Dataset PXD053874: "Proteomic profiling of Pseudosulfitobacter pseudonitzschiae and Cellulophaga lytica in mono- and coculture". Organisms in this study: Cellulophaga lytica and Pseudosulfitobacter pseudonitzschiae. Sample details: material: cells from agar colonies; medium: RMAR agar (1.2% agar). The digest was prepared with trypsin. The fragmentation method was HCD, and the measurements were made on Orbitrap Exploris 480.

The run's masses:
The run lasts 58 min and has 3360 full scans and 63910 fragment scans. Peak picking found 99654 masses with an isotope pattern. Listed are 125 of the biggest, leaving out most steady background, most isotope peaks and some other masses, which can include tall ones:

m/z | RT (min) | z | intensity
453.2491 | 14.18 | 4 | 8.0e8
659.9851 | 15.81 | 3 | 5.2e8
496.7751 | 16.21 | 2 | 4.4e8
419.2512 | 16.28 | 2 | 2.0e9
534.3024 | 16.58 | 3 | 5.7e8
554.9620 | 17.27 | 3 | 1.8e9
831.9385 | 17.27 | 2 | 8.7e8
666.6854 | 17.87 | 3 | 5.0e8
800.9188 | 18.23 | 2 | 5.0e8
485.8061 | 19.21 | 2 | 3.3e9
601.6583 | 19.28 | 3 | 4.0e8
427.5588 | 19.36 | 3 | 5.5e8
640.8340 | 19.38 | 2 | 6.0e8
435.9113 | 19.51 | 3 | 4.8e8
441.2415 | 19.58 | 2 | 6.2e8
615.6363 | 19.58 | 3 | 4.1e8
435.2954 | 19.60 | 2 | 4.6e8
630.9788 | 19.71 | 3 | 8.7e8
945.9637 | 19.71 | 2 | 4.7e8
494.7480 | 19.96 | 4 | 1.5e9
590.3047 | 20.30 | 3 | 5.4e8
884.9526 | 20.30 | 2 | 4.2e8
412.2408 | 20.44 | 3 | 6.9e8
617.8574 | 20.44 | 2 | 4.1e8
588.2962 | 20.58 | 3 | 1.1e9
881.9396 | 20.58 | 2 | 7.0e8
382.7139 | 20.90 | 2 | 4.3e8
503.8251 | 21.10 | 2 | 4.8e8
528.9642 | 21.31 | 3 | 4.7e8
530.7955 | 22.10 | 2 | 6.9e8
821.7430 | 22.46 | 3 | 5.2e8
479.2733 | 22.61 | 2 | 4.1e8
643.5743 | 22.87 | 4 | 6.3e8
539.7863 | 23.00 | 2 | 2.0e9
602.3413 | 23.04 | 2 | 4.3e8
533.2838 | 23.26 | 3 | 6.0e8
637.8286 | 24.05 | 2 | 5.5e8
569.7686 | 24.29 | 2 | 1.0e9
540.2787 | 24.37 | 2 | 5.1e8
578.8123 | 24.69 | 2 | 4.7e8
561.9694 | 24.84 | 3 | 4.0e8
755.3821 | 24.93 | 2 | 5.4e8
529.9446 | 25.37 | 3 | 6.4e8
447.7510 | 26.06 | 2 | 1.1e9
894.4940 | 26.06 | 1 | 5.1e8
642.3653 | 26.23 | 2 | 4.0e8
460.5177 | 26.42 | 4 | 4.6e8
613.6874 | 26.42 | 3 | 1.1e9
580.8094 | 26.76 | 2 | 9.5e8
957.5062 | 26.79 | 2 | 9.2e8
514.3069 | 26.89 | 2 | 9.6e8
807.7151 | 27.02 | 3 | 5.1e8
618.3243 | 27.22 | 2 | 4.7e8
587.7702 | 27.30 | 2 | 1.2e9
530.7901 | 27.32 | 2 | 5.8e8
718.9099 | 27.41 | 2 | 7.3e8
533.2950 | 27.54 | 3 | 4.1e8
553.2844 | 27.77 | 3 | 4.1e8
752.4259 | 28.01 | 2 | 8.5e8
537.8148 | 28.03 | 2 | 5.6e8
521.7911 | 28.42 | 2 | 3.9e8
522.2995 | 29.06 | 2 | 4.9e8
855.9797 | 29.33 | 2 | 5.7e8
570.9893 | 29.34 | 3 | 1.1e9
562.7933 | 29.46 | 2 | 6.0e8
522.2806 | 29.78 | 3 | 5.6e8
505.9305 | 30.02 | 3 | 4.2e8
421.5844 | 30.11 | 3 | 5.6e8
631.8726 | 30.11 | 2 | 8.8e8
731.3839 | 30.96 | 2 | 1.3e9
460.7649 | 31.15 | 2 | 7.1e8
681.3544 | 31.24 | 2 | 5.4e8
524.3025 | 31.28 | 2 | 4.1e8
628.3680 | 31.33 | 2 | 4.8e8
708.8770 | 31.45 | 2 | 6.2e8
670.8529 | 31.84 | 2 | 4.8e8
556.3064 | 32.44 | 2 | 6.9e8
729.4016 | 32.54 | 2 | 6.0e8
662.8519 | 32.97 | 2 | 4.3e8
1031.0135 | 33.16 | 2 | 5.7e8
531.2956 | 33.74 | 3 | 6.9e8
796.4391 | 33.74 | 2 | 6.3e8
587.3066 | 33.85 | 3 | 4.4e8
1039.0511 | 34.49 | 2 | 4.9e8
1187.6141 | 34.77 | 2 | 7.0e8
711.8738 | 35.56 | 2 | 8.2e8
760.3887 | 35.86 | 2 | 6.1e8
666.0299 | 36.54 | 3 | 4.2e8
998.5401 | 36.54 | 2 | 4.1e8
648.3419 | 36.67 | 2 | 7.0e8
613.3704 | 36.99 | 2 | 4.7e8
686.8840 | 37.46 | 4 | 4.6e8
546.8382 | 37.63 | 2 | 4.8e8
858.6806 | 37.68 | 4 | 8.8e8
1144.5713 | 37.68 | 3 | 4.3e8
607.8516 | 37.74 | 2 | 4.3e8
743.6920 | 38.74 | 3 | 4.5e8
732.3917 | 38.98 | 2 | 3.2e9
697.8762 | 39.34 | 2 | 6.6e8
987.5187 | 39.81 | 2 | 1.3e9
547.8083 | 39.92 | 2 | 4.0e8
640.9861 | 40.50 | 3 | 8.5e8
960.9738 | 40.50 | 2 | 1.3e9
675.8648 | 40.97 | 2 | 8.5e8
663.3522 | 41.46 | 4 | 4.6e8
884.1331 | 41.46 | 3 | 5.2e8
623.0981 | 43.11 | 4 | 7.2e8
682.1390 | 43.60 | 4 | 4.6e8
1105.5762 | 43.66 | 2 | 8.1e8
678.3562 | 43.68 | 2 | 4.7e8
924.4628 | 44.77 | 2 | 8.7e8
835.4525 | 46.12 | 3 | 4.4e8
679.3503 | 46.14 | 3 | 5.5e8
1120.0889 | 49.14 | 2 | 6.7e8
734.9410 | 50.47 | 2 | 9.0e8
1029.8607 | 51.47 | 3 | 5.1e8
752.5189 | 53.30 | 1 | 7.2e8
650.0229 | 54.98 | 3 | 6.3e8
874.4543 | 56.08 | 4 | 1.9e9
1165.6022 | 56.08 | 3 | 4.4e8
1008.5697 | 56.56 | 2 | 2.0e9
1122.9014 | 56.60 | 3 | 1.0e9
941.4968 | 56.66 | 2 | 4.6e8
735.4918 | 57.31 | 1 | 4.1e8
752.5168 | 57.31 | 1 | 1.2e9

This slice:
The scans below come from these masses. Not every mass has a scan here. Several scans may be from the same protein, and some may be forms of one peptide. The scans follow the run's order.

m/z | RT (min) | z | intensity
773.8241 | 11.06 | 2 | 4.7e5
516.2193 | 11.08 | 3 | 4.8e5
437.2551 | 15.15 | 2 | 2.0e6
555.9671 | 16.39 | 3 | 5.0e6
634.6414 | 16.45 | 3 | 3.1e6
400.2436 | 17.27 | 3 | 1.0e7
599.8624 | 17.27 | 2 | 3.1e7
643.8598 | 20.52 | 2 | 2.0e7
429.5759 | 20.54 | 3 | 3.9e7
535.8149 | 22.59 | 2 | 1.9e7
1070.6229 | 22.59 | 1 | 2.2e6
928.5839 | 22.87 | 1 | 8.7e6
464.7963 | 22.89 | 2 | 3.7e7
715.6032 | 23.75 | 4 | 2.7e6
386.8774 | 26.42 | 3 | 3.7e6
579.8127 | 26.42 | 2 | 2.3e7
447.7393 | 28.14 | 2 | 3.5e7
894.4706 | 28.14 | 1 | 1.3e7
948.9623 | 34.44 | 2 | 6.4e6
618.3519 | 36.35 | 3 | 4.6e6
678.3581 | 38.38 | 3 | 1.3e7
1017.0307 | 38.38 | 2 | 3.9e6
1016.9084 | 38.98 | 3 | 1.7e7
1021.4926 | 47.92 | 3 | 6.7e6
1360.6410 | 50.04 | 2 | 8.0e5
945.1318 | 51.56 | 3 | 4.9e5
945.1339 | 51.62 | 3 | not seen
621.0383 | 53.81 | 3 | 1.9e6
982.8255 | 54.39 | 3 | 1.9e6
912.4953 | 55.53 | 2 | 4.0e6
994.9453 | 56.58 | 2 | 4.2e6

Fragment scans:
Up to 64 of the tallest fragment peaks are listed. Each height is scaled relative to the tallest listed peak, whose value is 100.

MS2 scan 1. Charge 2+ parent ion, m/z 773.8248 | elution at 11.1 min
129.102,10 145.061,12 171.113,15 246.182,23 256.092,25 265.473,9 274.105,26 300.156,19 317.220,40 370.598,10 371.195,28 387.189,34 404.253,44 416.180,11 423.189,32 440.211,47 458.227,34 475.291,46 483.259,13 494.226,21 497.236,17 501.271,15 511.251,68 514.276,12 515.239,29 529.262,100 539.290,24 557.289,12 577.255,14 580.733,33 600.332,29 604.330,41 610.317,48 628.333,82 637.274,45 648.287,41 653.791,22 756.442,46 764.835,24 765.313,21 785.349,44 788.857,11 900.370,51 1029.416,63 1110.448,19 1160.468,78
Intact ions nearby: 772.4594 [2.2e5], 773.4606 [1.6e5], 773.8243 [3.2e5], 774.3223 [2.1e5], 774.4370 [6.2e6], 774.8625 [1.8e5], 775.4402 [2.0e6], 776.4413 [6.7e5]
Identified fragments: 577.255 y4, 648.287 y5 +A, 785.349 y6 +H, 900.370 y7 +D, 1029.416 y8 +E, 1160.468 y9 +M, 580.733 y9++, 637.274 y10++ +I, 145.061 b2 +GS, 274.105 b3 +E, 387.189 b4 +I, 256.092 b3-H2O, 765.313 parent-NH3++
Ranked matches:
1. GSEIMEDHANC[+71.0371]NR: 90%
Protein: Histidine ammonia-lyase (Celly_0853, F0RCZ8)

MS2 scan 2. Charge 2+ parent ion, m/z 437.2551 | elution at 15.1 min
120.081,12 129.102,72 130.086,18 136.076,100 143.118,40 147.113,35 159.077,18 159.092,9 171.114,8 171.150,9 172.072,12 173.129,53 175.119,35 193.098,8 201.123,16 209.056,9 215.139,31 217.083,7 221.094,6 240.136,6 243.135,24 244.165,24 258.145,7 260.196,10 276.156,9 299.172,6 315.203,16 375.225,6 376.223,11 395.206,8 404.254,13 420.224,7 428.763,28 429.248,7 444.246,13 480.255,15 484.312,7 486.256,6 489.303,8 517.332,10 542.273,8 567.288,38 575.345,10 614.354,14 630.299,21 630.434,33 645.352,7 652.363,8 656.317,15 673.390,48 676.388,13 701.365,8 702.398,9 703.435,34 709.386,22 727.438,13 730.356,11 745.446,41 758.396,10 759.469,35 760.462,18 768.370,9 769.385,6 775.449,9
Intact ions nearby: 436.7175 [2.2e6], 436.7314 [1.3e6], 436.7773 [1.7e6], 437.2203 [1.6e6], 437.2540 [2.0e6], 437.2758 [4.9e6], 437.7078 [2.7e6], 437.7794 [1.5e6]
Identified fragments: 147.113 y1 +K, 276.156 y2 +E, 375.225 y3 +V, 673.390 y6 +ANI, 201.123 b2 +TV, 129.102 y1-H2O, 130.086 y1-NH3, 258.145 y2-H2O, 709.386 b7-H2O, 173.129 a2, 244.165 a3, 299.172 int ANI
Ranked matches:
1. TVANIVEK: 65%
Protein: Histidine ammonia-lyase (Celly_0853, F0RCZ8), if the peptide is right
Likely interfering peptide: KGISEVLK, 2+, precursor 437.28. Ions: 260.196 y2, 575.345 y5, 614.354 b6, 727.438 b7, 745.446 y7

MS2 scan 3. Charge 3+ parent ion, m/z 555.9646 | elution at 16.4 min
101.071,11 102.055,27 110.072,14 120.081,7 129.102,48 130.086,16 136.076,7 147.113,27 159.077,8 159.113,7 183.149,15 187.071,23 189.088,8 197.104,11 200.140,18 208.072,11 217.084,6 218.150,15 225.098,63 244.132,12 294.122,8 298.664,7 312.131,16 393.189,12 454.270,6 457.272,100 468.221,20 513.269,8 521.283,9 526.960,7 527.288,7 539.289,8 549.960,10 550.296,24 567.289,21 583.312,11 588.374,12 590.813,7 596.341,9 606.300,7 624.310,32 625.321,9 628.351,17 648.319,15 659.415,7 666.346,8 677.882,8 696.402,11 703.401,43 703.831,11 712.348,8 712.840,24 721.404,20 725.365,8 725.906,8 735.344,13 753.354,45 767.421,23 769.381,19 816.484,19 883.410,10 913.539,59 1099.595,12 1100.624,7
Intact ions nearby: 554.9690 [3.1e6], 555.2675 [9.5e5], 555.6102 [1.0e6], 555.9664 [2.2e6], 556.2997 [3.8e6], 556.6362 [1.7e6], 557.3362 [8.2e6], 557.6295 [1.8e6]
Identified fragments: 147.113 y1 +K, 218.150 y2 +A, 588.374 y5 +KEI, 703.401 y6 +D, 816.484 y7 +I, 913.539 y8 +P, 457.272 y8++, 1099.595 y10 +GE, 628.351 y12++ +GV, 677.882 y13++ +V, 721.404 y14++ +S, 225.098 b2 +SH, 312.131 b3 +S, 468.221 b5 +VG, 567.289 b6 +V, 624.310 b7 +G, 753.354 b8 +E, 129.102 y1-H2O, 130.086 y1-NH3, 200.140 y2-H2O, 294.122 b3-H2O, 393.189 b4-H2O, 606.300 b7-H2O, 735.344 b8-H2O, 197.104 a2, 549.960 parent-H2O+++, 159.077 int GE-CO, 187.071 int GE, 244.132 int DK, 583.312 int PIDKE, 102.055 Imm-E, 110.072 Imm-H
Ranked matches:
1. SHSVGVGEPIDKEIAK: 99%
Protein: Histidine ammonia-lyase (Celly_0853, F0RCZ8)

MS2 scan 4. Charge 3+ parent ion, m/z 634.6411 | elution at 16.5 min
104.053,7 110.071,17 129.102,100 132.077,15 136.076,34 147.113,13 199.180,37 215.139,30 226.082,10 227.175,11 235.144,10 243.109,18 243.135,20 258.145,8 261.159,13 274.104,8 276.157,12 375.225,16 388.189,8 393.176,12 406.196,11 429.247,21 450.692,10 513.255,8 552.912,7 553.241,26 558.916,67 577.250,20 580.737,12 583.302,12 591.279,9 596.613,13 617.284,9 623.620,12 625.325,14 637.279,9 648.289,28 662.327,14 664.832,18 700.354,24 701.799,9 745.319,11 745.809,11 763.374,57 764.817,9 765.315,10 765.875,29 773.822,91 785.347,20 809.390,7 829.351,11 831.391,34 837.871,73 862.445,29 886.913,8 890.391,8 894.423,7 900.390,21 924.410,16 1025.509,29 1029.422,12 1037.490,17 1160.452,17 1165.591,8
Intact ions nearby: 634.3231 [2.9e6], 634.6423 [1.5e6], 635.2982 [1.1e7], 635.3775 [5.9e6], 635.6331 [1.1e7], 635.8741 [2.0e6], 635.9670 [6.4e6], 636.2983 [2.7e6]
Identified fragments: 577.250 y4, 648.289 y5 +A, 785.347 y6 +H, 393.176 y6++, 900.390 y7 +D, 450.692 y7++, 1029.422 y8 +E, 1160.452 y9 +M, 580.737 y9++, 637.279 y10++ +I, 701.799 y11++ +E, 745.319 y12++ +S, 773.822 y13++ +G, 837.871 y14++ +K, 558.916 y14+++, 894.423 y15++ +L, 596.613 y15+++, 227.175 b2 +LL, 764.817 y13-H2O++, 765.315 y13-NH3++, 829.351 y14-NH3++, 199.180 a2, 274.104 int GSE, 104.053 Imm-M, 110.071 Imm-H
Ranked matches:
1. LLKGSEIMEDHANC[+71.0371]NR picked at isotope +1: 90%
Protein: Histidine ammonia-lyase (Celly_0853, F0RCZ8)

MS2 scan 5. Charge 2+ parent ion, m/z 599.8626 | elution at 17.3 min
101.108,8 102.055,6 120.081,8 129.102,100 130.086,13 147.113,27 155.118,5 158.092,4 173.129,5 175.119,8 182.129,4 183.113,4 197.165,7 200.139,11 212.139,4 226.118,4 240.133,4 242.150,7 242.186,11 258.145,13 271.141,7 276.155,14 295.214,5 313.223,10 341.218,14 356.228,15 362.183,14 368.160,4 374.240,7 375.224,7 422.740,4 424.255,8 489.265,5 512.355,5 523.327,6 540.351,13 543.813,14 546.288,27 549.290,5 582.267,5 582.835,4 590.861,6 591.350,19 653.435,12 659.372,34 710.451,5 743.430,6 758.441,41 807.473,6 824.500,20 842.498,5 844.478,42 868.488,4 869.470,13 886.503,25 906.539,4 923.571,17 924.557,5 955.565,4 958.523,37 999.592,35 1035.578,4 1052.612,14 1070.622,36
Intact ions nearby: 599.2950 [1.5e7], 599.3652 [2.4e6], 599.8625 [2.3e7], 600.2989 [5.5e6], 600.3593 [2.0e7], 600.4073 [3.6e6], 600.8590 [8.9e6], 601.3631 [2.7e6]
Identified fragments: 147.113 y1 +K, 276.155 y2 +E, 375.224 y3 +V, 489.265 y4 +N, 546.288 y5 +G, 659.372 y6 +I, 758.441 y7 +V, 886.503 y8 +Q, 999.592 y9 +L, 1070.622 y10 +A, 200.139 b2 +KA, 313.223 b3 +L, 540.351 b5 +QV, 653.435 b6 +I, 710.451 b7 +G, 824.500 b8 +N, 923.571 b9 +V, 1052.612 b10 +E, 129.102 y1-H2O, 130.086 y1-NH3, 258.145 y2-H2O, 868.488 y8-H2O, 869.470 y8-NH3, 182.129 b2-H2O, 183.113 b2-NH3, 295.214 b3-H2O, 424.255 b4-NH3, 523.327 b5-NH3, 807.473 b8-NH3, 906.539 b9-NH3, 1035.578 b10-NH3, 101.108 a1, 512.355 a5, 590.861 parent-H2O++, 591.350 parent-NH3++, 242.150 int LQ, 271.141 int GNV, 341.218 int LQV, 102.055 Imm-E
Ranked matches:
1. KALQVIGNVEK: 99%
Protein: Histidine ammonia-lyase (Celly_0853, F0RCZ8)

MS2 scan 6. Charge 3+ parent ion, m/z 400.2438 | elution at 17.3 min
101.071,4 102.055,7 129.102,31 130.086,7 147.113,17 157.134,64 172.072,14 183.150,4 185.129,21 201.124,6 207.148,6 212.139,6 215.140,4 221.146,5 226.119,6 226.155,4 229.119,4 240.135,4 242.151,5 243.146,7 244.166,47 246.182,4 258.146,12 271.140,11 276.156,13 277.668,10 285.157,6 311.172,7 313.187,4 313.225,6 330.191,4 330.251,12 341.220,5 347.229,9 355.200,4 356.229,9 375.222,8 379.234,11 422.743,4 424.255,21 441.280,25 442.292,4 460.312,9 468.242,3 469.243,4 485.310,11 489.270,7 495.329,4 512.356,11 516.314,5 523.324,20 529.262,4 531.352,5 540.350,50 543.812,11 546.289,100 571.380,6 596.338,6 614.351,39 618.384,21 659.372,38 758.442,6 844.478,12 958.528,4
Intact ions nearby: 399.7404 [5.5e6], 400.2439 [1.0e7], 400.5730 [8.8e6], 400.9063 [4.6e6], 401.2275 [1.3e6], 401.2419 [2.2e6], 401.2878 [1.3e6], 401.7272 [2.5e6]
The same neutral mass as scan 5, in a different charge state and at about the same time. The peaks in common include scan 5's b5, y1, y2, y3, y4, y5, y6 and y7.
Identified fragments: 147.113 y1 +K, 276.156 y2 +E, 375.222 y3 +V, 489.270 y4 +N, 546.289 y5 +G, 659.372 y6 +I, 330.191 y6++, 758.442 y7 +V, 313.225 b3 +KAL, 441.280 b4 +Q, 221.146 b4++, 540.350 b5 +V, 129.102 y1-H2O, 130.086 y1-NH3, 258.146 y2-H2O, 529.262 y5-NH3, 424.255 b4-NH3, 212.139 b4-H2O++, 523.324 b5-NH3, 512.356 a5, 157.134 int AL-CO, 172.072 int GN, 185.129 int AL, 201.124 int VE-CO, 229.119 int VE, 242.151 int LQ, 271.140 int GNV, 285.157 int IGN, 313.187 int ALQ, 341.220 int LQV, 101.071 Imm-Q, 102.055 Imm-E
Ranked matches:
1. KALQVIGNVEK: 99%
Protein: Histidine ammonia-lyase (Celly_0853, F0RCZ8)
Likely interfering peptide: IKNPESALTVK, 3+, precursor 400.57. Ions: 246.182 y2, 347.229 y3, 356.229 b3, 460.312 y4, 531.352 y5, 618.384 y6, 844.478 y8

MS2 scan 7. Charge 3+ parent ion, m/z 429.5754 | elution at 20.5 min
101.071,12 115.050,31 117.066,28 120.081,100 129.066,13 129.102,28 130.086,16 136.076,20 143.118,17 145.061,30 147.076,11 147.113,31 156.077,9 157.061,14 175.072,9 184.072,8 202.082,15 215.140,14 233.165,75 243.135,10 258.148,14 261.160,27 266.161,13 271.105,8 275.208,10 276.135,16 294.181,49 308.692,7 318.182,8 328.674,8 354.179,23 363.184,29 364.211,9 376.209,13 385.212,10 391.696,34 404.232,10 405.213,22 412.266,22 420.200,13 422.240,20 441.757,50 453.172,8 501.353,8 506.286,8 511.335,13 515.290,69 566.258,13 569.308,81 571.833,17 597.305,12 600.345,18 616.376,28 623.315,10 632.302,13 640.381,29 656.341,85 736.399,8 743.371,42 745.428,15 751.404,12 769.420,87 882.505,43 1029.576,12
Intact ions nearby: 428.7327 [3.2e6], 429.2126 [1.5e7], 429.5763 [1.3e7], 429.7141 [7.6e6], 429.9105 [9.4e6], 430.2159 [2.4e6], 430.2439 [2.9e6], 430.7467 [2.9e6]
Identified fragments: 147.113 y1 +K, 275.208 y2 +K, 412.266 y3 +H, 511.335 y4 +V, 640.381 y5 +E, 769.420 y6 +E, 385.212 y6++, 882.505 y7 +L, 441.757 y7++, 1029.576 y8 +F, 515.290 y8++, 571.833 y9++ +L, 600.345 y10++ +G, 145.061 b2 +SG, 258.148 b3 +L, 405.213 b4 +F, 129.102 y1-H2O, 130.086 y1-NH3, 751.404 y6-H2O, 376.209 y6-H2O++, 506.286 y8-H2O++, 117.066 a2, 215.140 int LE-CO, 233.165 int LF-CO, 243.135 int LE, 261.160 int LF, 266.161 int HK, 318.182 int GLF, 120.081 Imm-F
Ranked matches:
1. SGLFLEEVHKK: 99%
Protein: Histidine ammonia-lyase (Celly_0853, F0RCZ8)
Likely interfering peptide: GGSSFQFK, 2+, precursor 429.21. Ions: 115.050 b2, 202.082 b3, 294.181 y2, 422.240 y3, 569.308 y4, 656.341 y5, 743.371 y6

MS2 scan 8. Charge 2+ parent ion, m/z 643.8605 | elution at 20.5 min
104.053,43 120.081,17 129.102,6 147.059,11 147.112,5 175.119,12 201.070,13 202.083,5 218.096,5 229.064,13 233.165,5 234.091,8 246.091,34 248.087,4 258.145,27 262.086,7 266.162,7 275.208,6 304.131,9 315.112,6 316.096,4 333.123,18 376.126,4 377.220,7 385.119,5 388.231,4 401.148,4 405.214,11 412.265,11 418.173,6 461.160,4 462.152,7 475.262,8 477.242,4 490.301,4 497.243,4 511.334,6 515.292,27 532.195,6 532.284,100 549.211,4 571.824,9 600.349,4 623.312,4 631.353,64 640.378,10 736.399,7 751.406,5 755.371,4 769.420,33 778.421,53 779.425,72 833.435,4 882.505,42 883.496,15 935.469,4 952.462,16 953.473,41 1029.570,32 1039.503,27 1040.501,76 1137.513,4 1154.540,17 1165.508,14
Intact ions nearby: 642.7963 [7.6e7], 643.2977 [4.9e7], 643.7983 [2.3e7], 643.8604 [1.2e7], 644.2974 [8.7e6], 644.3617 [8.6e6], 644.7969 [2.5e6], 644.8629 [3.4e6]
The same neutral mass as scan 7, in a different charge state and at about the same time. Recurring here: that scan's y3, y4, y5, y6, y7, y8, y8++ and y10++.
Identified fragments: 147.112 y1 +K, 275.208 y2 +K, 412.265 y3 +H, 511.334 y4 +V, 640.378 y5 +E, 769.420 y6 +E, 882.505 y7 +L, 1029.570 y8 +F, 515.292 y8++, 600.349 y10++ +GL, 258.145 b3 +SGL, 405.214 b4 +F, 129.102 y1-H2O, 751.406 y6-H2O, 377.220 a4, 120.081 Imm-F
Ranked matches:
1. SGLFLEEVHKK: 99%
Protein: Histidine ammonia-lyase (Celly_0853, F0RCZ8)

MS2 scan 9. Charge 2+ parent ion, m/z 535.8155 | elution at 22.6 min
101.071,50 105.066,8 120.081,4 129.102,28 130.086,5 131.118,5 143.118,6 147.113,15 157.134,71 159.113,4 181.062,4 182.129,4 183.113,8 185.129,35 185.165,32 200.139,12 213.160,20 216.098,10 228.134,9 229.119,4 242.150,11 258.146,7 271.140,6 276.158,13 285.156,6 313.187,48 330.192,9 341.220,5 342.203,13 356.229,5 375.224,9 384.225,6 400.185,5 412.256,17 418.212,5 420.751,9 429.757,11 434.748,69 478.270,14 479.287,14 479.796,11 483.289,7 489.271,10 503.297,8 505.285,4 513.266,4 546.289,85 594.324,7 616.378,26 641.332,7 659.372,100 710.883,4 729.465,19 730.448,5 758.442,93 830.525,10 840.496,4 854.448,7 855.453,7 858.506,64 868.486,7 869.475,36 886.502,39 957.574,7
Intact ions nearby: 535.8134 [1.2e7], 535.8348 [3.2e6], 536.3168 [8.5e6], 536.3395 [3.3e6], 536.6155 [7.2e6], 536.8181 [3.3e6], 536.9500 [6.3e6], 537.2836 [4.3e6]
Compared with scan 6, the neutral mass is about 128.09 Da lighter. The peaks in common include scan 6's y1, y2, y3, y4, y5, y6, y6++ and y7. Moved by the same mass: that scan's b3 to 185.129 (b2 here), b4 to 313.187 (b3 here), b5 to 412.256 (b4 here).
Identified fragments: 147.113 y1 +K, 276.158 y2 +E, 375.224 y3 +V, 489.271 y4 +N, 546.289 y5 +G, 659.372 y6 +I, 330.192 y6++, 758.442 y7 +V, 886.502 y8 +Q, 185.129 b2 +AL, 313.187 b3 +Q, 412.256 b4 +V, 129.102 y1-H2O, 130.086 y1-NH3, 258.146 y2-H2O, 868.486 y8-H2O, 869.475 y8-NH3, 434.748 y8-H2O++, 157.134 a2, 200.139 int QV-CO, 228.134 int QV, 229.119 int VE, 242.150 int LQ, 271.140 int GNV, 285.156 int IGN, 341.220 int LQV, 384.225 int VIGN, 400.185 int GNVE, 101.071 Imm-Q
Ranked matches:
1. ALQVIGNVEK: 99%
Protein: Histidine ammonia-lyase (Celly_0853, F0RCZ8)
Likely interfering peptide: LVEILERAK, 2+, precursor 535.84. Ions: 213.160 b2, 342.203 b3, 503.297 y4, 616.378 y5, 729.465 y6, 858.506 y7, 957.574 y8

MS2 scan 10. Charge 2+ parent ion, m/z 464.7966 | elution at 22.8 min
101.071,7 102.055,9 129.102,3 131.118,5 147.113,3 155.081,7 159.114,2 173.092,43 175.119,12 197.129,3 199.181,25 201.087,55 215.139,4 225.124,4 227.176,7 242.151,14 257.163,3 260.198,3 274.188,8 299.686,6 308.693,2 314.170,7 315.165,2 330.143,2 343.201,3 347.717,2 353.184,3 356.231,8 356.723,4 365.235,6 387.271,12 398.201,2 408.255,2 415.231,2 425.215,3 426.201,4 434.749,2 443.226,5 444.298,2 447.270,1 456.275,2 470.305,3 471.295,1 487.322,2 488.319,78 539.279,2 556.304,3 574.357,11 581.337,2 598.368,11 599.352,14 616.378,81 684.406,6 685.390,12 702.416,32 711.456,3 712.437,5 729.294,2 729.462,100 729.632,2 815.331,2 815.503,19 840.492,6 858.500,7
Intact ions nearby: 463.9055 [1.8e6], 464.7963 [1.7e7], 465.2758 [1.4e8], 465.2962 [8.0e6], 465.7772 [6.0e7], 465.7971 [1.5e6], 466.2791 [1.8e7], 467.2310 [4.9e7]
Identified fragments: 147.113 y1 +K, 260.198 y2 +L, 487.322 y4 +NI, 574.357 y5 +S, 702.416 y6 +Q, 815.503 y7 +L, 408.255 y7++, 227.176 b2 +IL, 556.304 b5 +QSN, 129.102 y1-H2O, 684.406 y6-H2O, 685.390 y6-NH3, 343.201 y6-NH3++, 539.279 b5-NH3, 199.181 a2, 101.071 Imm-Q
Ranked matches:
1. ILQSNILK: 99%
Protein: Histidine ammonia-lyase (Celly_0853, F0RCZ8)
Likely interfering peptide: AELQTLVR, 2+, precursor 465.28. Ions: 175.119 y1, 201.087 b2, 274.188 y2, 314.170 b3, 387.271 y3, 488.319 y4, 616.378 y5, 729.462 y6

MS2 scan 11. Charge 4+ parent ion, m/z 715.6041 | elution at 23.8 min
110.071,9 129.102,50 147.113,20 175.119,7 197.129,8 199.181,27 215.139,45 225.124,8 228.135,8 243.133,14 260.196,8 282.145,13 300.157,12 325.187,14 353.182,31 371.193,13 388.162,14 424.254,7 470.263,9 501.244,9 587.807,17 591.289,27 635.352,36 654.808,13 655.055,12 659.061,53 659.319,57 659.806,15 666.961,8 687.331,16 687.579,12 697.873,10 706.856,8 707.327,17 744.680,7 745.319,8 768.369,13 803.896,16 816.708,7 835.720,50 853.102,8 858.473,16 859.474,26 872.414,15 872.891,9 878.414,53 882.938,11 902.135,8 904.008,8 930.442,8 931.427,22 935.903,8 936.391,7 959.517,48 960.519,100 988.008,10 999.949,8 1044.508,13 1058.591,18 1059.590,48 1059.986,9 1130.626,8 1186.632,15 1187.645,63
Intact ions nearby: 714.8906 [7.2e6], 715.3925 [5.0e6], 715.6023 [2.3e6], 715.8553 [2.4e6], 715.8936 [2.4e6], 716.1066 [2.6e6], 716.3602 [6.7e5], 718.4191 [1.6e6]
Identified fragments: 175.119 y1 +R, 635.352 y5, 768.369 y12++, 803.896 y13++ +A, 872.414 y14++ +H, 1059.986 y17++ +MED, 744.680 y18+++ +I, 816.708 y20+++ +SE, 835.720 y21+++ +G, 878.414 y22+++ +K, 659.061 y22++++, 687.331 y23++++ +L, 199.181 a2, 110.071 Imm-H, 687.579 y23++++ isotope
Ranked matches:
1. LLKGSEIMEDHANC[+71.0371]NRVQDPYSLR: 90%
Protein: Histidine ammonia-lyase (Celly_0853, F0RCZ8)
Likely interfering peptide: EIGAVTNNQELIK, 2+, precursor 714.89. Ions: 147.113 y1, 243.133 b2, 260.196 y2, 300.157 b3, 371.193 b4, 470.263 b5, 858.473 y7, 959.517 y8, 1058.591 y9

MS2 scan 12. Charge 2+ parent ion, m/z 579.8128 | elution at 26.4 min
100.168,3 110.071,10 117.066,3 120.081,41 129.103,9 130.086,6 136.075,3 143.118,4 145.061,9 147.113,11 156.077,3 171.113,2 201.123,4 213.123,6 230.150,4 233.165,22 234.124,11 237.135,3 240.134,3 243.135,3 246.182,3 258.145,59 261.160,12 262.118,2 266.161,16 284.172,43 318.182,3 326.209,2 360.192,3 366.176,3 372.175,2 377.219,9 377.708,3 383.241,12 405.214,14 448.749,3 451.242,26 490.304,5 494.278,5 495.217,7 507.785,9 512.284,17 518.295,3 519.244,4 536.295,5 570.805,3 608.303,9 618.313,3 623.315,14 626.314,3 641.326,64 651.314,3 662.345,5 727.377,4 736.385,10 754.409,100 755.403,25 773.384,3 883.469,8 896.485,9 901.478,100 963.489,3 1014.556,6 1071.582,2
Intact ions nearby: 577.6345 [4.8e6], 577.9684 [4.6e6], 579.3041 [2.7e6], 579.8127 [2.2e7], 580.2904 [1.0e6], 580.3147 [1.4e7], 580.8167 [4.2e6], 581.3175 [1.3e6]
Relative to scan 7, the neutral mass is about 128.09 Da lighter. Recurring here: scan 7's b2, b3, b4 and y1. Shifted by that mass: that scan's y3 to 284.172 (y2 here), y4 to 383.241 (y3 here), y5 to 512.284 (y4 here), y6 to 641.326 (y5 here), y7 to 754.409 (y6 here).
Identified fragments: 147.113 y1 +K, 284.172 y2 +H, 383.241 y3 +V, 512.284 y4 +E, 641.326 y5 +E, 754.409 y6 +L, 377.708 y6++, 901.478 y7 +F, 451.242 y7++, 1014.556 y8 +L, 507.785 y8++, 1071.582 y9 +G, 536.295 y9++, 145.061 b2 +SG, 258.145 b3 +L, 405.214 b4 +F, 518.295 b5 +L, 129.103 y1-H2O, 130.086 y1-NH3, 266.161 y2-H2O, 623.315 y5-H2O, 883.469 y7-H2O, 240.134 b3-H2O, 117.066 a2, 230.150 a3, 377.219 a4, 490.304 a5, 570.805 parent-H2O++, 143.118 int GL-CO, 171.113 int GL, 233.165 int LF-CO, 237.135 int VH, 243.135 int LE, 261.160 int LF, 318.182 int GLF, 366.176 int EVH, 372.175 int LEE, 495.217 int EEVH, 519.244 int FLEE, 110.071 Imm-H, 120.081 Imm-F
Ranked matches:
1. SGLFLEEVHK: 99%
Protein: Histidine ammonia-lyase (Celly_0853, F0RCZ8)

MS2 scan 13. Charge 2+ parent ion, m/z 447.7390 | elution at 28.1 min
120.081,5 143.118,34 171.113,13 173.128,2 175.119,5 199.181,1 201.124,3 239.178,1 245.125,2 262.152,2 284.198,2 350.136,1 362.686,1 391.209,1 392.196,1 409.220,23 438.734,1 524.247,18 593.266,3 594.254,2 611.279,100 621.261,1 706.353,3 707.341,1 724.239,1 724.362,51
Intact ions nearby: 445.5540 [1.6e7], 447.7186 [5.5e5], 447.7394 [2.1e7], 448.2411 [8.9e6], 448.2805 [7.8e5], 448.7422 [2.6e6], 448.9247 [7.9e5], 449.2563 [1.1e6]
Identified fragments: 175.119 y1 +R, 262.152 y2 +S, 409.220 y3 +F, 524.247 y4 +D, 611.279 y5 +S, 724.362 y6 +I, 362.686 y6++, 171.113 b2 +GL, 284.198 b3 +I, 245.125 y2-NH3, 391.209 y3-H2O, 392.196 y3-NH3, 593.266 y5-H2O, 594.254 y5-NH3, 706.353 y6-H2O, 707.341 y6-NH3, 143.118 a2, 438.734 parent-H2O++, 173.128 int IS-CO, 201.124 int IS, 350.136 int SDF, 120.081 Imm-F
Ranked matches:
1. GLISDFSR: 99%
Protein: Histidine ammonia-lyase (Celly_0853, F0RCZ8)

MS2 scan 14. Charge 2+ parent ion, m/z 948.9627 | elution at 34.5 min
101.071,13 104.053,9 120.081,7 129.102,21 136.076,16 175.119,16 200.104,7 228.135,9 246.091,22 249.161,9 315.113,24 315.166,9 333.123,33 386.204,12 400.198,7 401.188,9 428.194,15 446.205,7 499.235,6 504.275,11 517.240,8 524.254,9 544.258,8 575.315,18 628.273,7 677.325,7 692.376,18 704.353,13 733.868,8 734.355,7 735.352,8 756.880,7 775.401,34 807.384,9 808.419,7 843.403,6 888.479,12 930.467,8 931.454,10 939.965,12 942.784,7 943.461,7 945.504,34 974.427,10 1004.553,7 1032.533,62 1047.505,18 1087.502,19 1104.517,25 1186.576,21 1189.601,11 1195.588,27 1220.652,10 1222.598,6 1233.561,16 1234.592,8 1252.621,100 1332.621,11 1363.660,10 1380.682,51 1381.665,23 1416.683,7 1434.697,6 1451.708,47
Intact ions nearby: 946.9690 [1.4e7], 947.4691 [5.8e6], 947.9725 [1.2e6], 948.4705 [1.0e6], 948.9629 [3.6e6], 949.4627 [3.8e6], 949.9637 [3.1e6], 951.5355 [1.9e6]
Identified fragments: 175.119 y1 +R, 504.275 y4 +TLD, 575.315 y5 +A, 704.353 y6 +E, 775.401 y7 +A, 888.479 y8 +I, 945.504 y9 +G, 1032.533 y10 +S, 1195.588 y11 +Y, 1252.621 y12 +G, 1380.682 y13 +Q, 1451.708 y14 +A, 246.091 b2 +MN, 333.123 b3 +S, 446.205 b4 +L, 517.240 b5 +A, 386.204 y3-NH3, 1234.592 y12-H2O, 1363.660 y13-NH3, 1434.697 y14-NH3, 315.113 b3-H2O, 428.194 b4-H2O, 499.235 b5-H2O, 628.273 b6-NH3, 1104.517 b11-H2O, 939.965 parent-H2O++, 200.104 int AQ, 315.166 int NSL, 101.071 Imm-Q, 104.053 Imm-M, 136.076 Imm-Y
Ranked matches:
1. MNSLAQGYSGIAEATLDR: 99%
Protein: Histidine ammonia-lyase (Celly_0853, F0RCZ8)

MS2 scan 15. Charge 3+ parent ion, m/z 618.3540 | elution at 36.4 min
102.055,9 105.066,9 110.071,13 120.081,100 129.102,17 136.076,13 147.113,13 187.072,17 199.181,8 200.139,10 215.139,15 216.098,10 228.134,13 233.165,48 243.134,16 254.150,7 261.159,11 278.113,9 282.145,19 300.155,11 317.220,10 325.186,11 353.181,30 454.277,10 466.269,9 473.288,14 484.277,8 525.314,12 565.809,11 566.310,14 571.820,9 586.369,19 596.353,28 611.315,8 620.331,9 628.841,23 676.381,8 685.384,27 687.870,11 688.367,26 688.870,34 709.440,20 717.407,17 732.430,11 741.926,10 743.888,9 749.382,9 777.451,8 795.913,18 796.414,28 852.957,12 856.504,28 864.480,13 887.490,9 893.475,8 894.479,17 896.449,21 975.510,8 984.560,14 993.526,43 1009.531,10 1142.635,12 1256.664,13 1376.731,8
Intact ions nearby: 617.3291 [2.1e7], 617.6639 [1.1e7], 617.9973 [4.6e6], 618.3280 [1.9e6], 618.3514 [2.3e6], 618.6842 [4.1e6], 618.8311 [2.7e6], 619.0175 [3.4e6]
Identified fragments: 147.113 y1 +K, 317.220 y3 +AV, 454.277 y4 +H, 525.314 y5 +A, 596.353 y6 +A, 709.440 y7 +I, 856.504 y8 +F, 984.560 y9 +Q, 1142.635 y11 +GT, 571.820 y11++, 1256.664 y12 +N, 628.841 y12++, 685.384 y13++ +I, 741.926 y14++ +L, 777.451 y15++ +A, 187.072 b2 +EG, 300.155 b3 +L, 484.277 b5 +AL, 129.102 y1-H2O, 620.331 y12-NH3++, 676.381 y13-H2O++, 282.145 b3-H2O, 353.181 b4-H2O, 466.269 b5-H2O, 795.913 b16-NH3++, 102.055 a1, 200.139 int IN-CO, 228.134 int IN, 233.165 int FI-CO, 261.159 int FI, 110.071 Imm-H, 120.081 Imm-F, 796.414 b16-NH3++ isotope
Ranked matches:
1. EGLALINGTQFIAAHAVK: 90%
Protein: Histidine ammonia-lyase (Celly_0853, F0RCZ8)

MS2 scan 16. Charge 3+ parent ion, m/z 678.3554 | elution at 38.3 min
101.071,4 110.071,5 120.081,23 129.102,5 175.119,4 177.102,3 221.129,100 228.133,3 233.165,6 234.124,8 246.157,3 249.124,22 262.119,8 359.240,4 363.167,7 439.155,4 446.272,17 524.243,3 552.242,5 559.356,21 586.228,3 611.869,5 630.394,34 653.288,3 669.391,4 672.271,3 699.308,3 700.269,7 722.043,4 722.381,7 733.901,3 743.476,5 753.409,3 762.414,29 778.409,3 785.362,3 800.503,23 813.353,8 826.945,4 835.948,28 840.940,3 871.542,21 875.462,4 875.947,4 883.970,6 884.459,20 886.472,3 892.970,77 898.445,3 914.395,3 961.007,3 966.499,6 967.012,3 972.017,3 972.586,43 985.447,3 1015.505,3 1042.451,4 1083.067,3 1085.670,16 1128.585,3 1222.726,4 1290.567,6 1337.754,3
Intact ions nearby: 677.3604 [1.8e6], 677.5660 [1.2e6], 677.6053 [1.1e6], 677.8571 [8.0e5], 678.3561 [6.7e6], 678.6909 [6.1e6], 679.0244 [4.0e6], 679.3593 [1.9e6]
Identified fragments: 175.119 y1 +R, 246.157 y2 +A, 359.240 y3 +I, 446.272 y4 +S, 559.356 y5 +L, 630.394 y6 +A, 743.476 y7 +I, 800.503 y8 +G, 871.542 y9 +A, 972.586 y10 +T, 1085.670 y11 +L, 1222.726 y12 +H, 611.869 y12++, 1337.754 y13 +D, 733.901 y14++ +E, 762.414 y15++ +G, 835.948 y16++ +F, 892.970 y17++ +N, 966.499 y18++ +F, 249.124 b2 +TF, 363.167 b3 +N, 1290.567 b12, 753.409 y15-H2O++, 826.945 y16-H2O++, 883.970 y17-H2O++, 884.459 y17-NH3++, 221.129 a2, 234.124 int FN-CO, 262.119 int FN, 439.155 int GEDH, 110.071 Imm-H, 120.081 Imm-F
Ranked matches:
1. TFNFGEDHLTAGIALSIAR: 99%
Protein: Histidine ammonia-lyase (Celly_0853, F0RCZ8)

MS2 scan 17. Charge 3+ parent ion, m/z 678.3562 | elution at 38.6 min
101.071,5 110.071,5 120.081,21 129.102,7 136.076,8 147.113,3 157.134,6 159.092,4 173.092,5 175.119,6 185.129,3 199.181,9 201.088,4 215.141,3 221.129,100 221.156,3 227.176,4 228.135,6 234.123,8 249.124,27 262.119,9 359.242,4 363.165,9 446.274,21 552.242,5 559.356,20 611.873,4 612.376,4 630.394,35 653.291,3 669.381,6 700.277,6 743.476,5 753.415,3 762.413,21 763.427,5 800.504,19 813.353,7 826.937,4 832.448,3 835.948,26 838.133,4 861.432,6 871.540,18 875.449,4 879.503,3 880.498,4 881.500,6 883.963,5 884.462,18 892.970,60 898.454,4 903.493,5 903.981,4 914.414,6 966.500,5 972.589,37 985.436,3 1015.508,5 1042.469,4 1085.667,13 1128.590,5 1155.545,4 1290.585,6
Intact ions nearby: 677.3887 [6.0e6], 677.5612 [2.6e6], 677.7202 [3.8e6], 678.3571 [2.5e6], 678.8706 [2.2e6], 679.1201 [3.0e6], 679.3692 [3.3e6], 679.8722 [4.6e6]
Same precursor as scan 16 and at about the same time. Shared peaks include that scan's y9, y10, y11, y12++, y15++, y16++, y17++ and y18++.
Identified fragments: 175.119 y1 +R, 359.242 y3 +IA, 446.274 y4 +S, 559.356 y5 +L, 630.394 y6 +A, 743.476 y7 +I, 800.504 y8 +G, 871.540 y9 +A, 972.589 y10 +T, 1085.667 y11 +L, 611.873 y12++ +H, 669.381 y13++ +D, 762.413 y15++ +GE, 835.948 y16++ +F, 892.970 y17++ +N, 966.500 y18++ +F, 249.124 b2 +TF, 363.165 b3 +N, 1290.585 b12, 612.376 y6-H2O, 753.415 y15-H2O++, 826.937 y16-H2O++, 883.963 y17-H2O++, 884.462 y17-NH3++, 221.129 a2, 157.134 int IA-CO, 173.092 int TA, 185.129 int IA, 215.141 int LT, 234.123 int FN-CO, 262.119 int FN, 110.071 Imm-H, 120.081 Imm-F
Ranked matches:
1. TFNFGEDHLTAGIALSIAR: 99%
Protein: Histidine ammonia-lyase (Celly_0853, F0RCZ8)

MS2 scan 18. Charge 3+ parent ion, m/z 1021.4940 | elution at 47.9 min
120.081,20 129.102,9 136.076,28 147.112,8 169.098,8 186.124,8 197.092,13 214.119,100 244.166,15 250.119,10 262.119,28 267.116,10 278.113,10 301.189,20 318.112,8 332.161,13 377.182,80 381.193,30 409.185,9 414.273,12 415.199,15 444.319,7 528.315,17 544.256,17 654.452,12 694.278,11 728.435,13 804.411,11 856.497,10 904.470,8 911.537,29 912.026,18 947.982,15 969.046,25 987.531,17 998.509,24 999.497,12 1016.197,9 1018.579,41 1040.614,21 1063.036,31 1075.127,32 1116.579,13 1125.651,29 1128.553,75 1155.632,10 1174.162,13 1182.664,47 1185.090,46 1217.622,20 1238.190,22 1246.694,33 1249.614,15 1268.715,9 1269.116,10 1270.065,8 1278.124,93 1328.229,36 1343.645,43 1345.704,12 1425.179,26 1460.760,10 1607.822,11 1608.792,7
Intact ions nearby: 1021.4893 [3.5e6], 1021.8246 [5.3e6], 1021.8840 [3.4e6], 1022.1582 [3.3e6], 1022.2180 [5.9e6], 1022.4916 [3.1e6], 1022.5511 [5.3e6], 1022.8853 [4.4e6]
Identified fragments: 147.112 y1 +K, 244.166 y2 +P, 301.189 y3 +G, 414.273 y4 +L, 528.315 y5 +N, 728.435 y7 +SI, 856.497 y8 +Q, 987.531 y9 +M, 1116.579 y10 +E, 1217.622 y11 +T, 1345.704 y12 +K, 1460.760 y13 +D, 1607.822 y14 +F, 804.411 y14++, 904.470 y16++ +SL, 947.982 y17++ +S, 998.509 y18++ +T, 1063.036 y19++ +E, 1128.553 y20++ +M, 1185.090 y21++ +I, 1249.614 y22++ +E, 1278.124 y23++ +G, 1343.645 y24++ +M, 1425.179 y25++ +Y, 214.119 b2 +VN, 377.182 b3 +Y, 129.102 y1-H2O, 1269.116 y23-H2O++, 197.092 b2-NH3, 186.124 a2, 250.119 int NY-CO, 278.113 int NY, 318.112 int MGE, 120.081 Imm-F, 136.076 Imm-Y
Ranked matches:
1. VNYMGEIMETSSLFDKTEMQSINLGPK: 99%
Protein: Histidine ammonia-lyase (Celly_0853, F0RCZ8)
Likely interfering peptide: FGGFYQNTIVDGNRLLLDGQSNPLALLK, 3+, precursor 1021.88. Ions: 262.119 b3, 409.185 b4, 444.319 y4, 654.452 y6, 1040.614 y10, 1155.632 y11, 1268.715 y12

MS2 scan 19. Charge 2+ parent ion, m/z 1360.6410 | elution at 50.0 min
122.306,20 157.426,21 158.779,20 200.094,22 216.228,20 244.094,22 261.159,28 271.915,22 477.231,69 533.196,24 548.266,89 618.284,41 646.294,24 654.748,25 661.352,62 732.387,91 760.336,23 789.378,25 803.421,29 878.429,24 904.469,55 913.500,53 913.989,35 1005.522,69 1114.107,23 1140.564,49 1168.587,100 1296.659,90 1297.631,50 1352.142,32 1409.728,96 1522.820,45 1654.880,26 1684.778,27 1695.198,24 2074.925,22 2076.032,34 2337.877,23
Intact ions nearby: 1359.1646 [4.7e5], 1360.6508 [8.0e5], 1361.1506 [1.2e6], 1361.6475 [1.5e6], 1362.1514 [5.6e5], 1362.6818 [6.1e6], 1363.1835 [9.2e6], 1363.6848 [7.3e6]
Identified fragments: 261.159 y2 +NK, 477.231 y4 +SE, 548.266 y5 +A, 661.352 y6 +L, 732.387 y7 +A, 803.421 y8 +A, 904.469 y9 +T, 1005.522 y10 +T, 1168.587 y11 +Y, 1296.659 y12 +Q, 1409.728 y13 +L, 1522.820 y14 +I, 533.196 b5, 646.294 b6 +I, 760.336 b7 +N, 1352.142 parent-NH3++, 244.094 int NE
Ranked matches:
1. MNETGINSGYMILQYTTAALASENK: 90%
Protein: Histidine ammonia-lyase (Celly_0853, F0RCZ8)

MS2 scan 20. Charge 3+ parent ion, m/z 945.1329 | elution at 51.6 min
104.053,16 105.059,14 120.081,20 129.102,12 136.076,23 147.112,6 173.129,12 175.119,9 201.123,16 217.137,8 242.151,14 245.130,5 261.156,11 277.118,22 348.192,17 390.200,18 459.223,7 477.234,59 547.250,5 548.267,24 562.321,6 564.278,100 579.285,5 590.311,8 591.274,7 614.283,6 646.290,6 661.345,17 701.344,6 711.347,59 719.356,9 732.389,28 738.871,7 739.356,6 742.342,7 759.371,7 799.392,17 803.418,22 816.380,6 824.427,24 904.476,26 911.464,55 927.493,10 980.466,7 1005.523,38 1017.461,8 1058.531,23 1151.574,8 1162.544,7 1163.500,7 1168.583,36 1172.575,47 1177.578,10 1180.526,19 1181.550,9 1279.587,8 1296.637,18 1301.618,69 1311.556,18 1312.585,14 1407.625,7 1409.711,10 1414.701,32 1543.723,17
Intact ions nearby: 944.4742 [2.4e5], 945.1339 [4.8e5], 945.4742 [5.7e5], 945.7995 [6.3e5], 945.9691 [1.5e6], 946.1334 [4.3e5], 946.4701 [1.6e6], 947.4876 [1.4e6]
Compared with scan 19, the neutral mass is about 113.11 Da heavier. Recurring here: that scan's y6, y7, y8, y9, y10, y11, y12 and y13. Shifted by that mass: scan 19's b5 to 646.290 (b6 here).
Identified fragments: 147.112 y1 +K, 261.156 y2 +N, 390.200 y3 +E, 477.234 y4 +S, 548.267 y5 +A, 661.345 y6 +L, 732.389 y7 +A, 803.418 y8 +A, 904.476 y9 +T, 1005.523 y10 +T, 1168.583 y11 +Y, 1296.637 y12 +Q, 1409.711 y13 +L, 245.130 b2 +LM, 646.290 b6, 759.371 b7 +I, 1017.461 b10 +NSG, 1180.526 b11 +Y, 1311.556 b12 +M, 129.102 y1-H2O, 459.223 y4-H2O, 1151.574 y11-NH3, 742.342 b7-NH3, 1163.500 b11-NH3, 1407.625 b13-NH3, 217.137 a2, 104.053 Imm-M, 136.076 Imm-Y
Ranked matches:
1. LMNETGINSGYMILQYTTAALASENK: 99%
Protein: Histidine ammonia-lyase (Celly_0853, F0RCZ8)

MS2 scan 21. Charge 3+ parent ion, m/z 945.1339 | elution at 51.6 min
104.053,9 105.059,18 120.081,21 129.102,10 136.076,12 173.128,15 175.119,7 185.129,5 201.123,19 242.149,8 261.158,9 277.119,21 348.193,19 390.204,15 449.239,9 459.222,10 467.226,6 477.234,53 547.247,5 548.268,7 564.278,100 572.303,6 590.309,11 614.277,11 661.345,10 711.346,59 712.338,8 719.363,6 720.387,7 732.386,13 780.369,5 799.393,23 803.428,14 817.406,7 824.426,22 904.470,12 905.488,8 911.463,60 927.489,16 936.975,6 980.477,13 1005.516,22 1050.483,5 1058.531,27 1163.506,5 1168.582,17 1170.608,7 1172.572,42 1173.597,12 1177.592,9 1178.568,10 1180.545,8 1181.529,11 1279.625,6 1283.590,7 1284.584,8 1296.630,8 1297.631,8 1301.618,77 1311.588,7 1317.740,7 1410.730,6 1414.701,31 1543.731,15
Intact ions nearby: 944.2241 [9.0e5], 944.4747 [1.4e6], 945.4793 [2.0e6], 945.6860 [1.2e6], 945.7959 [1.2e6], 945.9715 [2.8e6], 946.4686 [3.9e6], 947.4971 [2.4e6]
The same precursor as scan 20 and at about the same time. The peaks in common include that scan's y5, y6, y7, y8, y9, y10, y11 and y12.
Identified fragments: 261.158 y2 +NK, 390.204 y3 +E, 477.234 y4 +S, 548.268 y5 +A, 661.345 y6 +L, 732.386 y7 +A, 803.428 y8 +A, 904.470 y9 +T, 1005.516 y10 +T, 1168.582 y11 +Y, 1296.630 y12 +Q, 1173.597 y22++, 1180.545 b11, 1311.588 b12 +M, 129.102 y1-H2O, 459.222 y4-H2O, 1279.625 y12-NH3, 1163.506 b11-NH3, 104.053 Imm-M, 136.076 Imm-Y, 1297.631 y12 isotope
Ranked matches:
1. LMNETGINSGYMILQYTTAALASENK: 99%
Protein: Histidine ammonia-lyase (Celly_0853, F0RCZ8)

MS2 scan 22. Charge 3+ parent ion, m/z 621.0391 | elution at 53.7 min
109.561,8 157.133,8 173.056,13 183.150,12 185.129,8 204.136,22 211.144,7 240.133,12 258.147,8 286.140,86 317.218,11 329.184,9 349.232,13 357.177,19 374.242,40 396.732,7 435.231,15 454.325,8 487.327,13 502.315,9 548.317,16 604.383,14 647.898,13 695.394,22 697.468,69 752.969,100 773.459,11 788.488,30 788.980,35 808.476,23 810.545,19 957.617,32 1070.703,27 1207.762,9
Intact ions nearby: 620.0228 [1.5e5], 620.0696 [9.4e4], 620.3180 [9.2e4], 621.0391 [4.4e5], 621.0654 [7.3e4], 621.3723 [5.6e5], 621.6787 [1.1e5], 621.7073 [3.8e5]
Identified fragments: 204.136 y2 +GK, 317.218 y3 +L, 374.242 y4 +G, 487.327 y5 +I, 697.468 y7 +PL, 349.232 y7++, 810.545 y8 +L, 957.617 y9 +F, 1070.703 y10 +L, 1207.762 y11 +H, 604.383 y11++, 647.898 y12++ +S, 752.969 y14++ +PL, 788.488 y15++ +A, 173.056 b2 +GD, 286.140 b3 +L, 357.177 b4 +A, 258.147 a3, 329.184 a4, 157.133 int LA-CO, 183.150 int PL-CO, 185.129 int LA, 211.144 int PL, 548.317 int PLSHL, 695.394 int PLSHLF
Ranked matches:
1. GDLAPLSHLFLPLIGLGK: 99%
Protein: Histidine ammonia-lyase (Celly_0853, F0RCZ8)

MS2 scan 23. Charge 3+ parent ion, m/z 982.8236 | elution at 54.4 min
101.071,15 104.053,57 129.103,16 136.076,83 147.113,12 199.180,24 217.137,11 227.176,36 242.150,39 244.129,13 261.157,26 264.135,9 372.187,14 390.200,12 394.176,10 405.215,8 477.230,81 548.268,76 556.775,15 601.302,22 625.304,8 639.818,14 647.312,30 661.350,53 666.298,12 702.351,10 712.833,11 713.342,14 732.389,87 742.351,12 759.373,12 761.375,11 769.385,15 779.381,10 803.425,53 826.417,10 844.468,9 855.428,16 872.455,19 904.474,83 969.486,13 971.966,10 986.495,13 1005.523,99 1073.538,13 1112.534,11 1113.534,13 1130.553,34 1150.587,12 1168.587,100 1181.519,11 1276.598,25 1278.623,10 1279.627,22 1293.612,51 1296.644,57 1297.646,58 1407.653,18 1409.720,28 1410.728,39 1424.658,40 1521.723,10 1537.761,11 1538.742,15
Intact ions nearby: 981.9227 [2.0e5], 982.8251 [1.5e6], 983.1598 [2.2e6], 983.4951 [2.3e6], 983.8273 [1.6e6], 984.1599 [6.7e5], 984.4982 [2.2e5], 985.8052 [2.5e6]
Against scan 21, the neutral mass is about 113.07 Da heavier. The peaks in common include scan 21's y5, y6, y7, y8, y9, y10, y11 and y12. Shifted by that mass: that scan's b11 to 1293.612 (b12 here), b12 to 1424.658 (b13 here).
Identified fragments: 147.113 y1 +K, 261.157 y2 +N, 390.200 y3 +E, 477.230 y4 +S, 548.268 y5 +A, 661.350 y6 +L, 732.389 y7 +A, 803.425 y8 +A, 904.474 y9 +T, 1005.523 y10 +T, 1168.587 y11 +Y, 1296.644 y12 +Q, 1409.720 y13 +L, 227.176 b2 +LL, 601.302 b5 +MNE, 702.351 b6 +T, 759.373 b7 +G, 872.455 b8 +I, 986.495 b9 +N, 1073.538 b10 +S, 1130.553 b11 +G, 1293.612 b12 +Y, 1424.658 b13 +M, 129.103 y1-H2O, 244.129 y2-NH3, 372.187 y3-H2O, 1150.587 y11-H2O, 1278.623 y12-H2O, 1279.627 y12-NH3, 639.818 y12-H2O++, 742.351 b7-NH3, 855.428 b8-NH3, 1112.534 b11-H2O, 1113.534 b11-NH3, 1276.598 b12-NH3, 199.180 a2, 242.150 int LQ, 405.215 int LQY, 101.071 Imm-Q, 104.053 Imm-M, 136.076 Imm-Y, 1297.646 y12 isotope, 1410.728 y13 isotope
Ranked matches:
1. LLMNETGINSGYMILQYTTAALASENK: 99%
Protein: Histidine ammonia-lyase (Celly_0853, F0RCZ8)

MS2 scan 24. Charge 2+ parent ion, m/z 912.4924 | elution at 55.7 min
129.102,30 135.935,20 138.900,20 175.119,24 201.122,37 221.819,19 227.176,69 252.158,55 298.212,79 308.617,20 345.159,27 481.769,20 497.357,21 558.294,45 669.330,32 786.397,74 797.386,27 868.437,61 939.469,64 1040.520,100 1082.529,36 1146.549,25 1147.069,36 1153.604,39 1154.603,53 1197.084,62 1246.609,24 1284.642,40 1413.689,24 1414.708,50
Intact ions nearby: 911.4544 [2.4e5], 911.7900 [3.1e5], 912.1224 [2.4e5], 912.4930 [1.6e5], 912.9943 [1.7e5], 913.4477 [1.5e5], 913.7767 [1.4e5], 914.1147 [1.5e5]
Identified fragments: 175.119 y1 +R, 669.330 y5, 797.386 y6 +Q, 868.437 y7 +A, 939.469 y8 +A, 1040.520 y9 +T, 1153.604 y10 +L, 1284.642 y11 +M, 1413.689 y12 +E, 227.176 b2 +IL, 298.212 b3 +A, 1154.603 y10 isotope
Ranked matches:
1. ILAIEMLTAAQAFEFR: 99%
Protein: Histidine ammonia-lyase (Celly_0853, F0RCZ8)

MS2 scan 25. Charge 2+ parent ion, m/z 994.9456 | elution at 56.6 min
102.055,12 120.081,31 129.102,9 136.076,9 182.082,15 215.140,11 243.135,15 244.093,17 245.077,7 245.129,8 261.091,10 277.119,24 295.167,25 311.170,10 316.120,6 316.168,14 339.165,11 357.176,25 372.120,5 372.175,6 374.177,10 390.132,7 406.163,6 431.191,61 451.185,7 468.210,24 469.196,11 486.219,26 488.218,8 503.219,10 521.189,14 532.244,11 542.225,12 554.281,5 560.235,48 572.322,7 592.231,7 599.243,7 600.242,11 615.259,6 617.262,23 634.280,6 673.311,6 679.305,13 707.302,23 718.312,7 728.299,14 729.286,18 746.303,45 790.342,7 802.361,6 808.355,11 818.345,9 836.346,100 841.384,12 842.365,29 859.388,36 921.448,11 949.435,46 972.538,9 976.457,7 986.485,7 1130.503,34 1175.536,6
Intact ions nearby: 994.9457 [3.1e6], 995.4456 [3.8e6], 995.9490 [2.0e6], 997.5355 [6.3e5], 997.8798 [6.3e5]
Identified fragments: 182.082 y1 +Y, 295.167 y2 +I, 1130.503 y9, 244.093 b2 +EN, 357.176 b3 +L, 486.219 b4 +E, 617.262 b5 +M, 746.303 b6 +E, 859.388 b7 +I, 339.165 b3-H2O, 468.210 b4-H2O, 469.196 b4-NH3, 599.243 b5-H2O, 600.242 b5-NH3, 728.299 b6-H2O, 729.286 b6-NH3, 841.384 b7-H2O, 842.365 b7-NH3, 102.055 a1, 718.312 a6, 215.140 int LE-CO, 243.135 int LE, 245.077 int DE, 245.129 int PF, 261.091 int EM, 277.119 int EF, 316.168 int PFA, 372.120 int EME-H2O, 374.177 int LEM, 390.132 int EME, 406.163 int EFE, 431.191 int PFAD, 488.218 int NLEM, 503.219 int LEME, 521.189 int DEFE, 560.235 int PFADE, 707.302 int PFADEF, 120.081 Imm-F, 136.076 Imm-Y
Ranked matches:
1. ENLEMEIPFADEFEIY: 99%
Protein: Histidine ammonia-lyase (Celly_0853, F0RCZ8)

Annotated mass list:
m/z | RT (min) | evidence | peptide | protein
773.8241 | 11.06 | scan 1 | GSEIMEDHANC[+71.0371]NR | Histidine ammonia-lyase (F0RCZ8)
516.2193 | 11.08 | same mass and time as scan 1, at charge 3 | GSEIMEDHANC[+71.0371]NR | Histidine ammonia-lyase (F0RCZ8)
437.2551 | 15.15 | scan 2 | TVANIVEK (uncertain) | Histidine ammonia-lyase (F0RCZ8), if the peptide is right
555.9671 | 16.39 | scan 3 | SHSVGVGEPIDKEIAK | Histidine ammonia-lyase (F0RCZ8)
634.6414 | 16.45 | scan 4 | LLKGSEIMEDHANC[+71.0371]NR picked at isotope +1 | Histidine ammonia-lyase (F0RCZ8)
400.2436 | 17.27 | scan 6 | KALQVIGNVEK | Histidine ammonia-lyase (F0RCZ8)
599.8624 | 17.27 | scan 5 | KALQVIGNVEK | Histidine ammonia-lyase (F0RCZ8)
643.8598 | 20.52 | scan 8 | SGLFLEEVHKK | Histidine ammonia-lyase (F0RCZ8)
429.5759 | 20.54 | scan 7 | SGLFLEEVHKK | Histidine ammonia-lyase (F0RCZ8)
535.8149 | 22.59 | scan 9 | ALQVIGNVEK | Histidine ammonia-lyase (F0RCZ8)
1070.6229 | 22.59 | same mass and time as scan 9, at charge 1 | ALQVIGNVEK | Histidine ammonia-lyase (F0RCZ8)
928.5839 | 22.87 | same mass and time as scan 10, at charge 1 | ILQSNILK | Histidine ammonia-lyase (F0RCZ8)
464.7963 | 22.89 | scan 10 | ILQSNILK | Histidine ammonia-lyase (F0RCZ8)
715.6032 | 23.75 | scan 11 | LLKGSEIMEDHANC[+71.0371]NRVQDPYSLR | Histidine ammonia-lyase (F0RCZ8)
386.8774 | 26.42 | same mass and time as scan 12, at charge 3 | SGLFLEEVHK | Histidine ammonia-lyase (F0RCZ8)
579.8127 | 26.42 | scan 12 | SGLFLEEVHK | Histidine ammonia-lyase (F0RCZ8)
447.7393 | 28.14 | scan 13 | GLISDFSR | Histidine ammonia-lyase (F0RCZ8)
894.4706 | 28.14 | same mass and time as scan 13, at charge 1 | GLISDFSR | Histidine ammonia-lyase (F0RCZ8)
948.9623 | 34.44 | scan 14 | MNSLAQGYSGIAEATLDR | Histidine ammonia-lyase (F0RCZ8)
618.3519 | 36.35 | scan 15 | EGLALINGTQFIAAHAVK | Histidine ammonia-lyase (F0RCZ8)
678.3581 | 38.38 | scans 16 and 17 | TFNFGEDHLTAGIALSIAR | Histidine ammonia-lyase (F0RCZ8)
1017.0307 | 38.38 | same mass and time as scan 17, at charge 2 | TFNFGEDHLTAGIALSIAR | Histidine ammonia-lyase (F0RCZ8)
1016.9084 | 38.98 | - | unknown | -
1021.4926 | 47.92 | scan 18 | VNYMGEIMETSSLFDKTEMQSINLGPK | Histidine ammonia-lyase (F0RCZ8)
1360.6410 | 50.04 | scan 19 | MNETGINSGYMILQYTTAALASENK | Histidine ammonia-lyase (F0RCZ8)
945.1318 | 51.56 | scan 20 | LMNETGINSGYMILQYTTAALASENK | Histidine ammonia-lyase (F0RCZ8)
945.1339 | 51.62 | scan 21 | LMNETGINSGYMILQYTTAALASENK | Histidine ammonia-lyase (F0RCZ8)
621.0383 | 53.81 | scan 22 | GDLAPLSHLFLPLIGLGK | Histidine ammonia-lyase (F0RCZ8)
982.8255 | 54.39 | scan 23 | LLMNETGINSGYMILQYTTAALASENK | Histidine ammonia-lyase (F0RCZ8)
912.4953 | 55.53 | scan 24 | ILAIEMLTAAQAFEFR | Histidine ammonia-lyase (F0RCZ8)
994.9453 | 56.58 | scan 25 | ENLEMEIPFADEFEIY | Histidine ammonia-lyase (F0RCZ8)

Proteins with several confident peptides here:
- Scans 1, 3, 4, 5, 6, 7, 8, 9, 10, 11, 12, 13, 14, 15, 16, 17, 18, 19, 20, 21, 22, 23, 24 and 25: 20 peptides of Histidine ammonia-lyase (Celly_0853, F0RCZ8). These scans cover residues 7-25, 30-37, 79-102, 109-126, 149-211, 264-287, 373-399, 429-455, 460-470 and 511-526 of its 526 residues. Scan 2 may belong here too.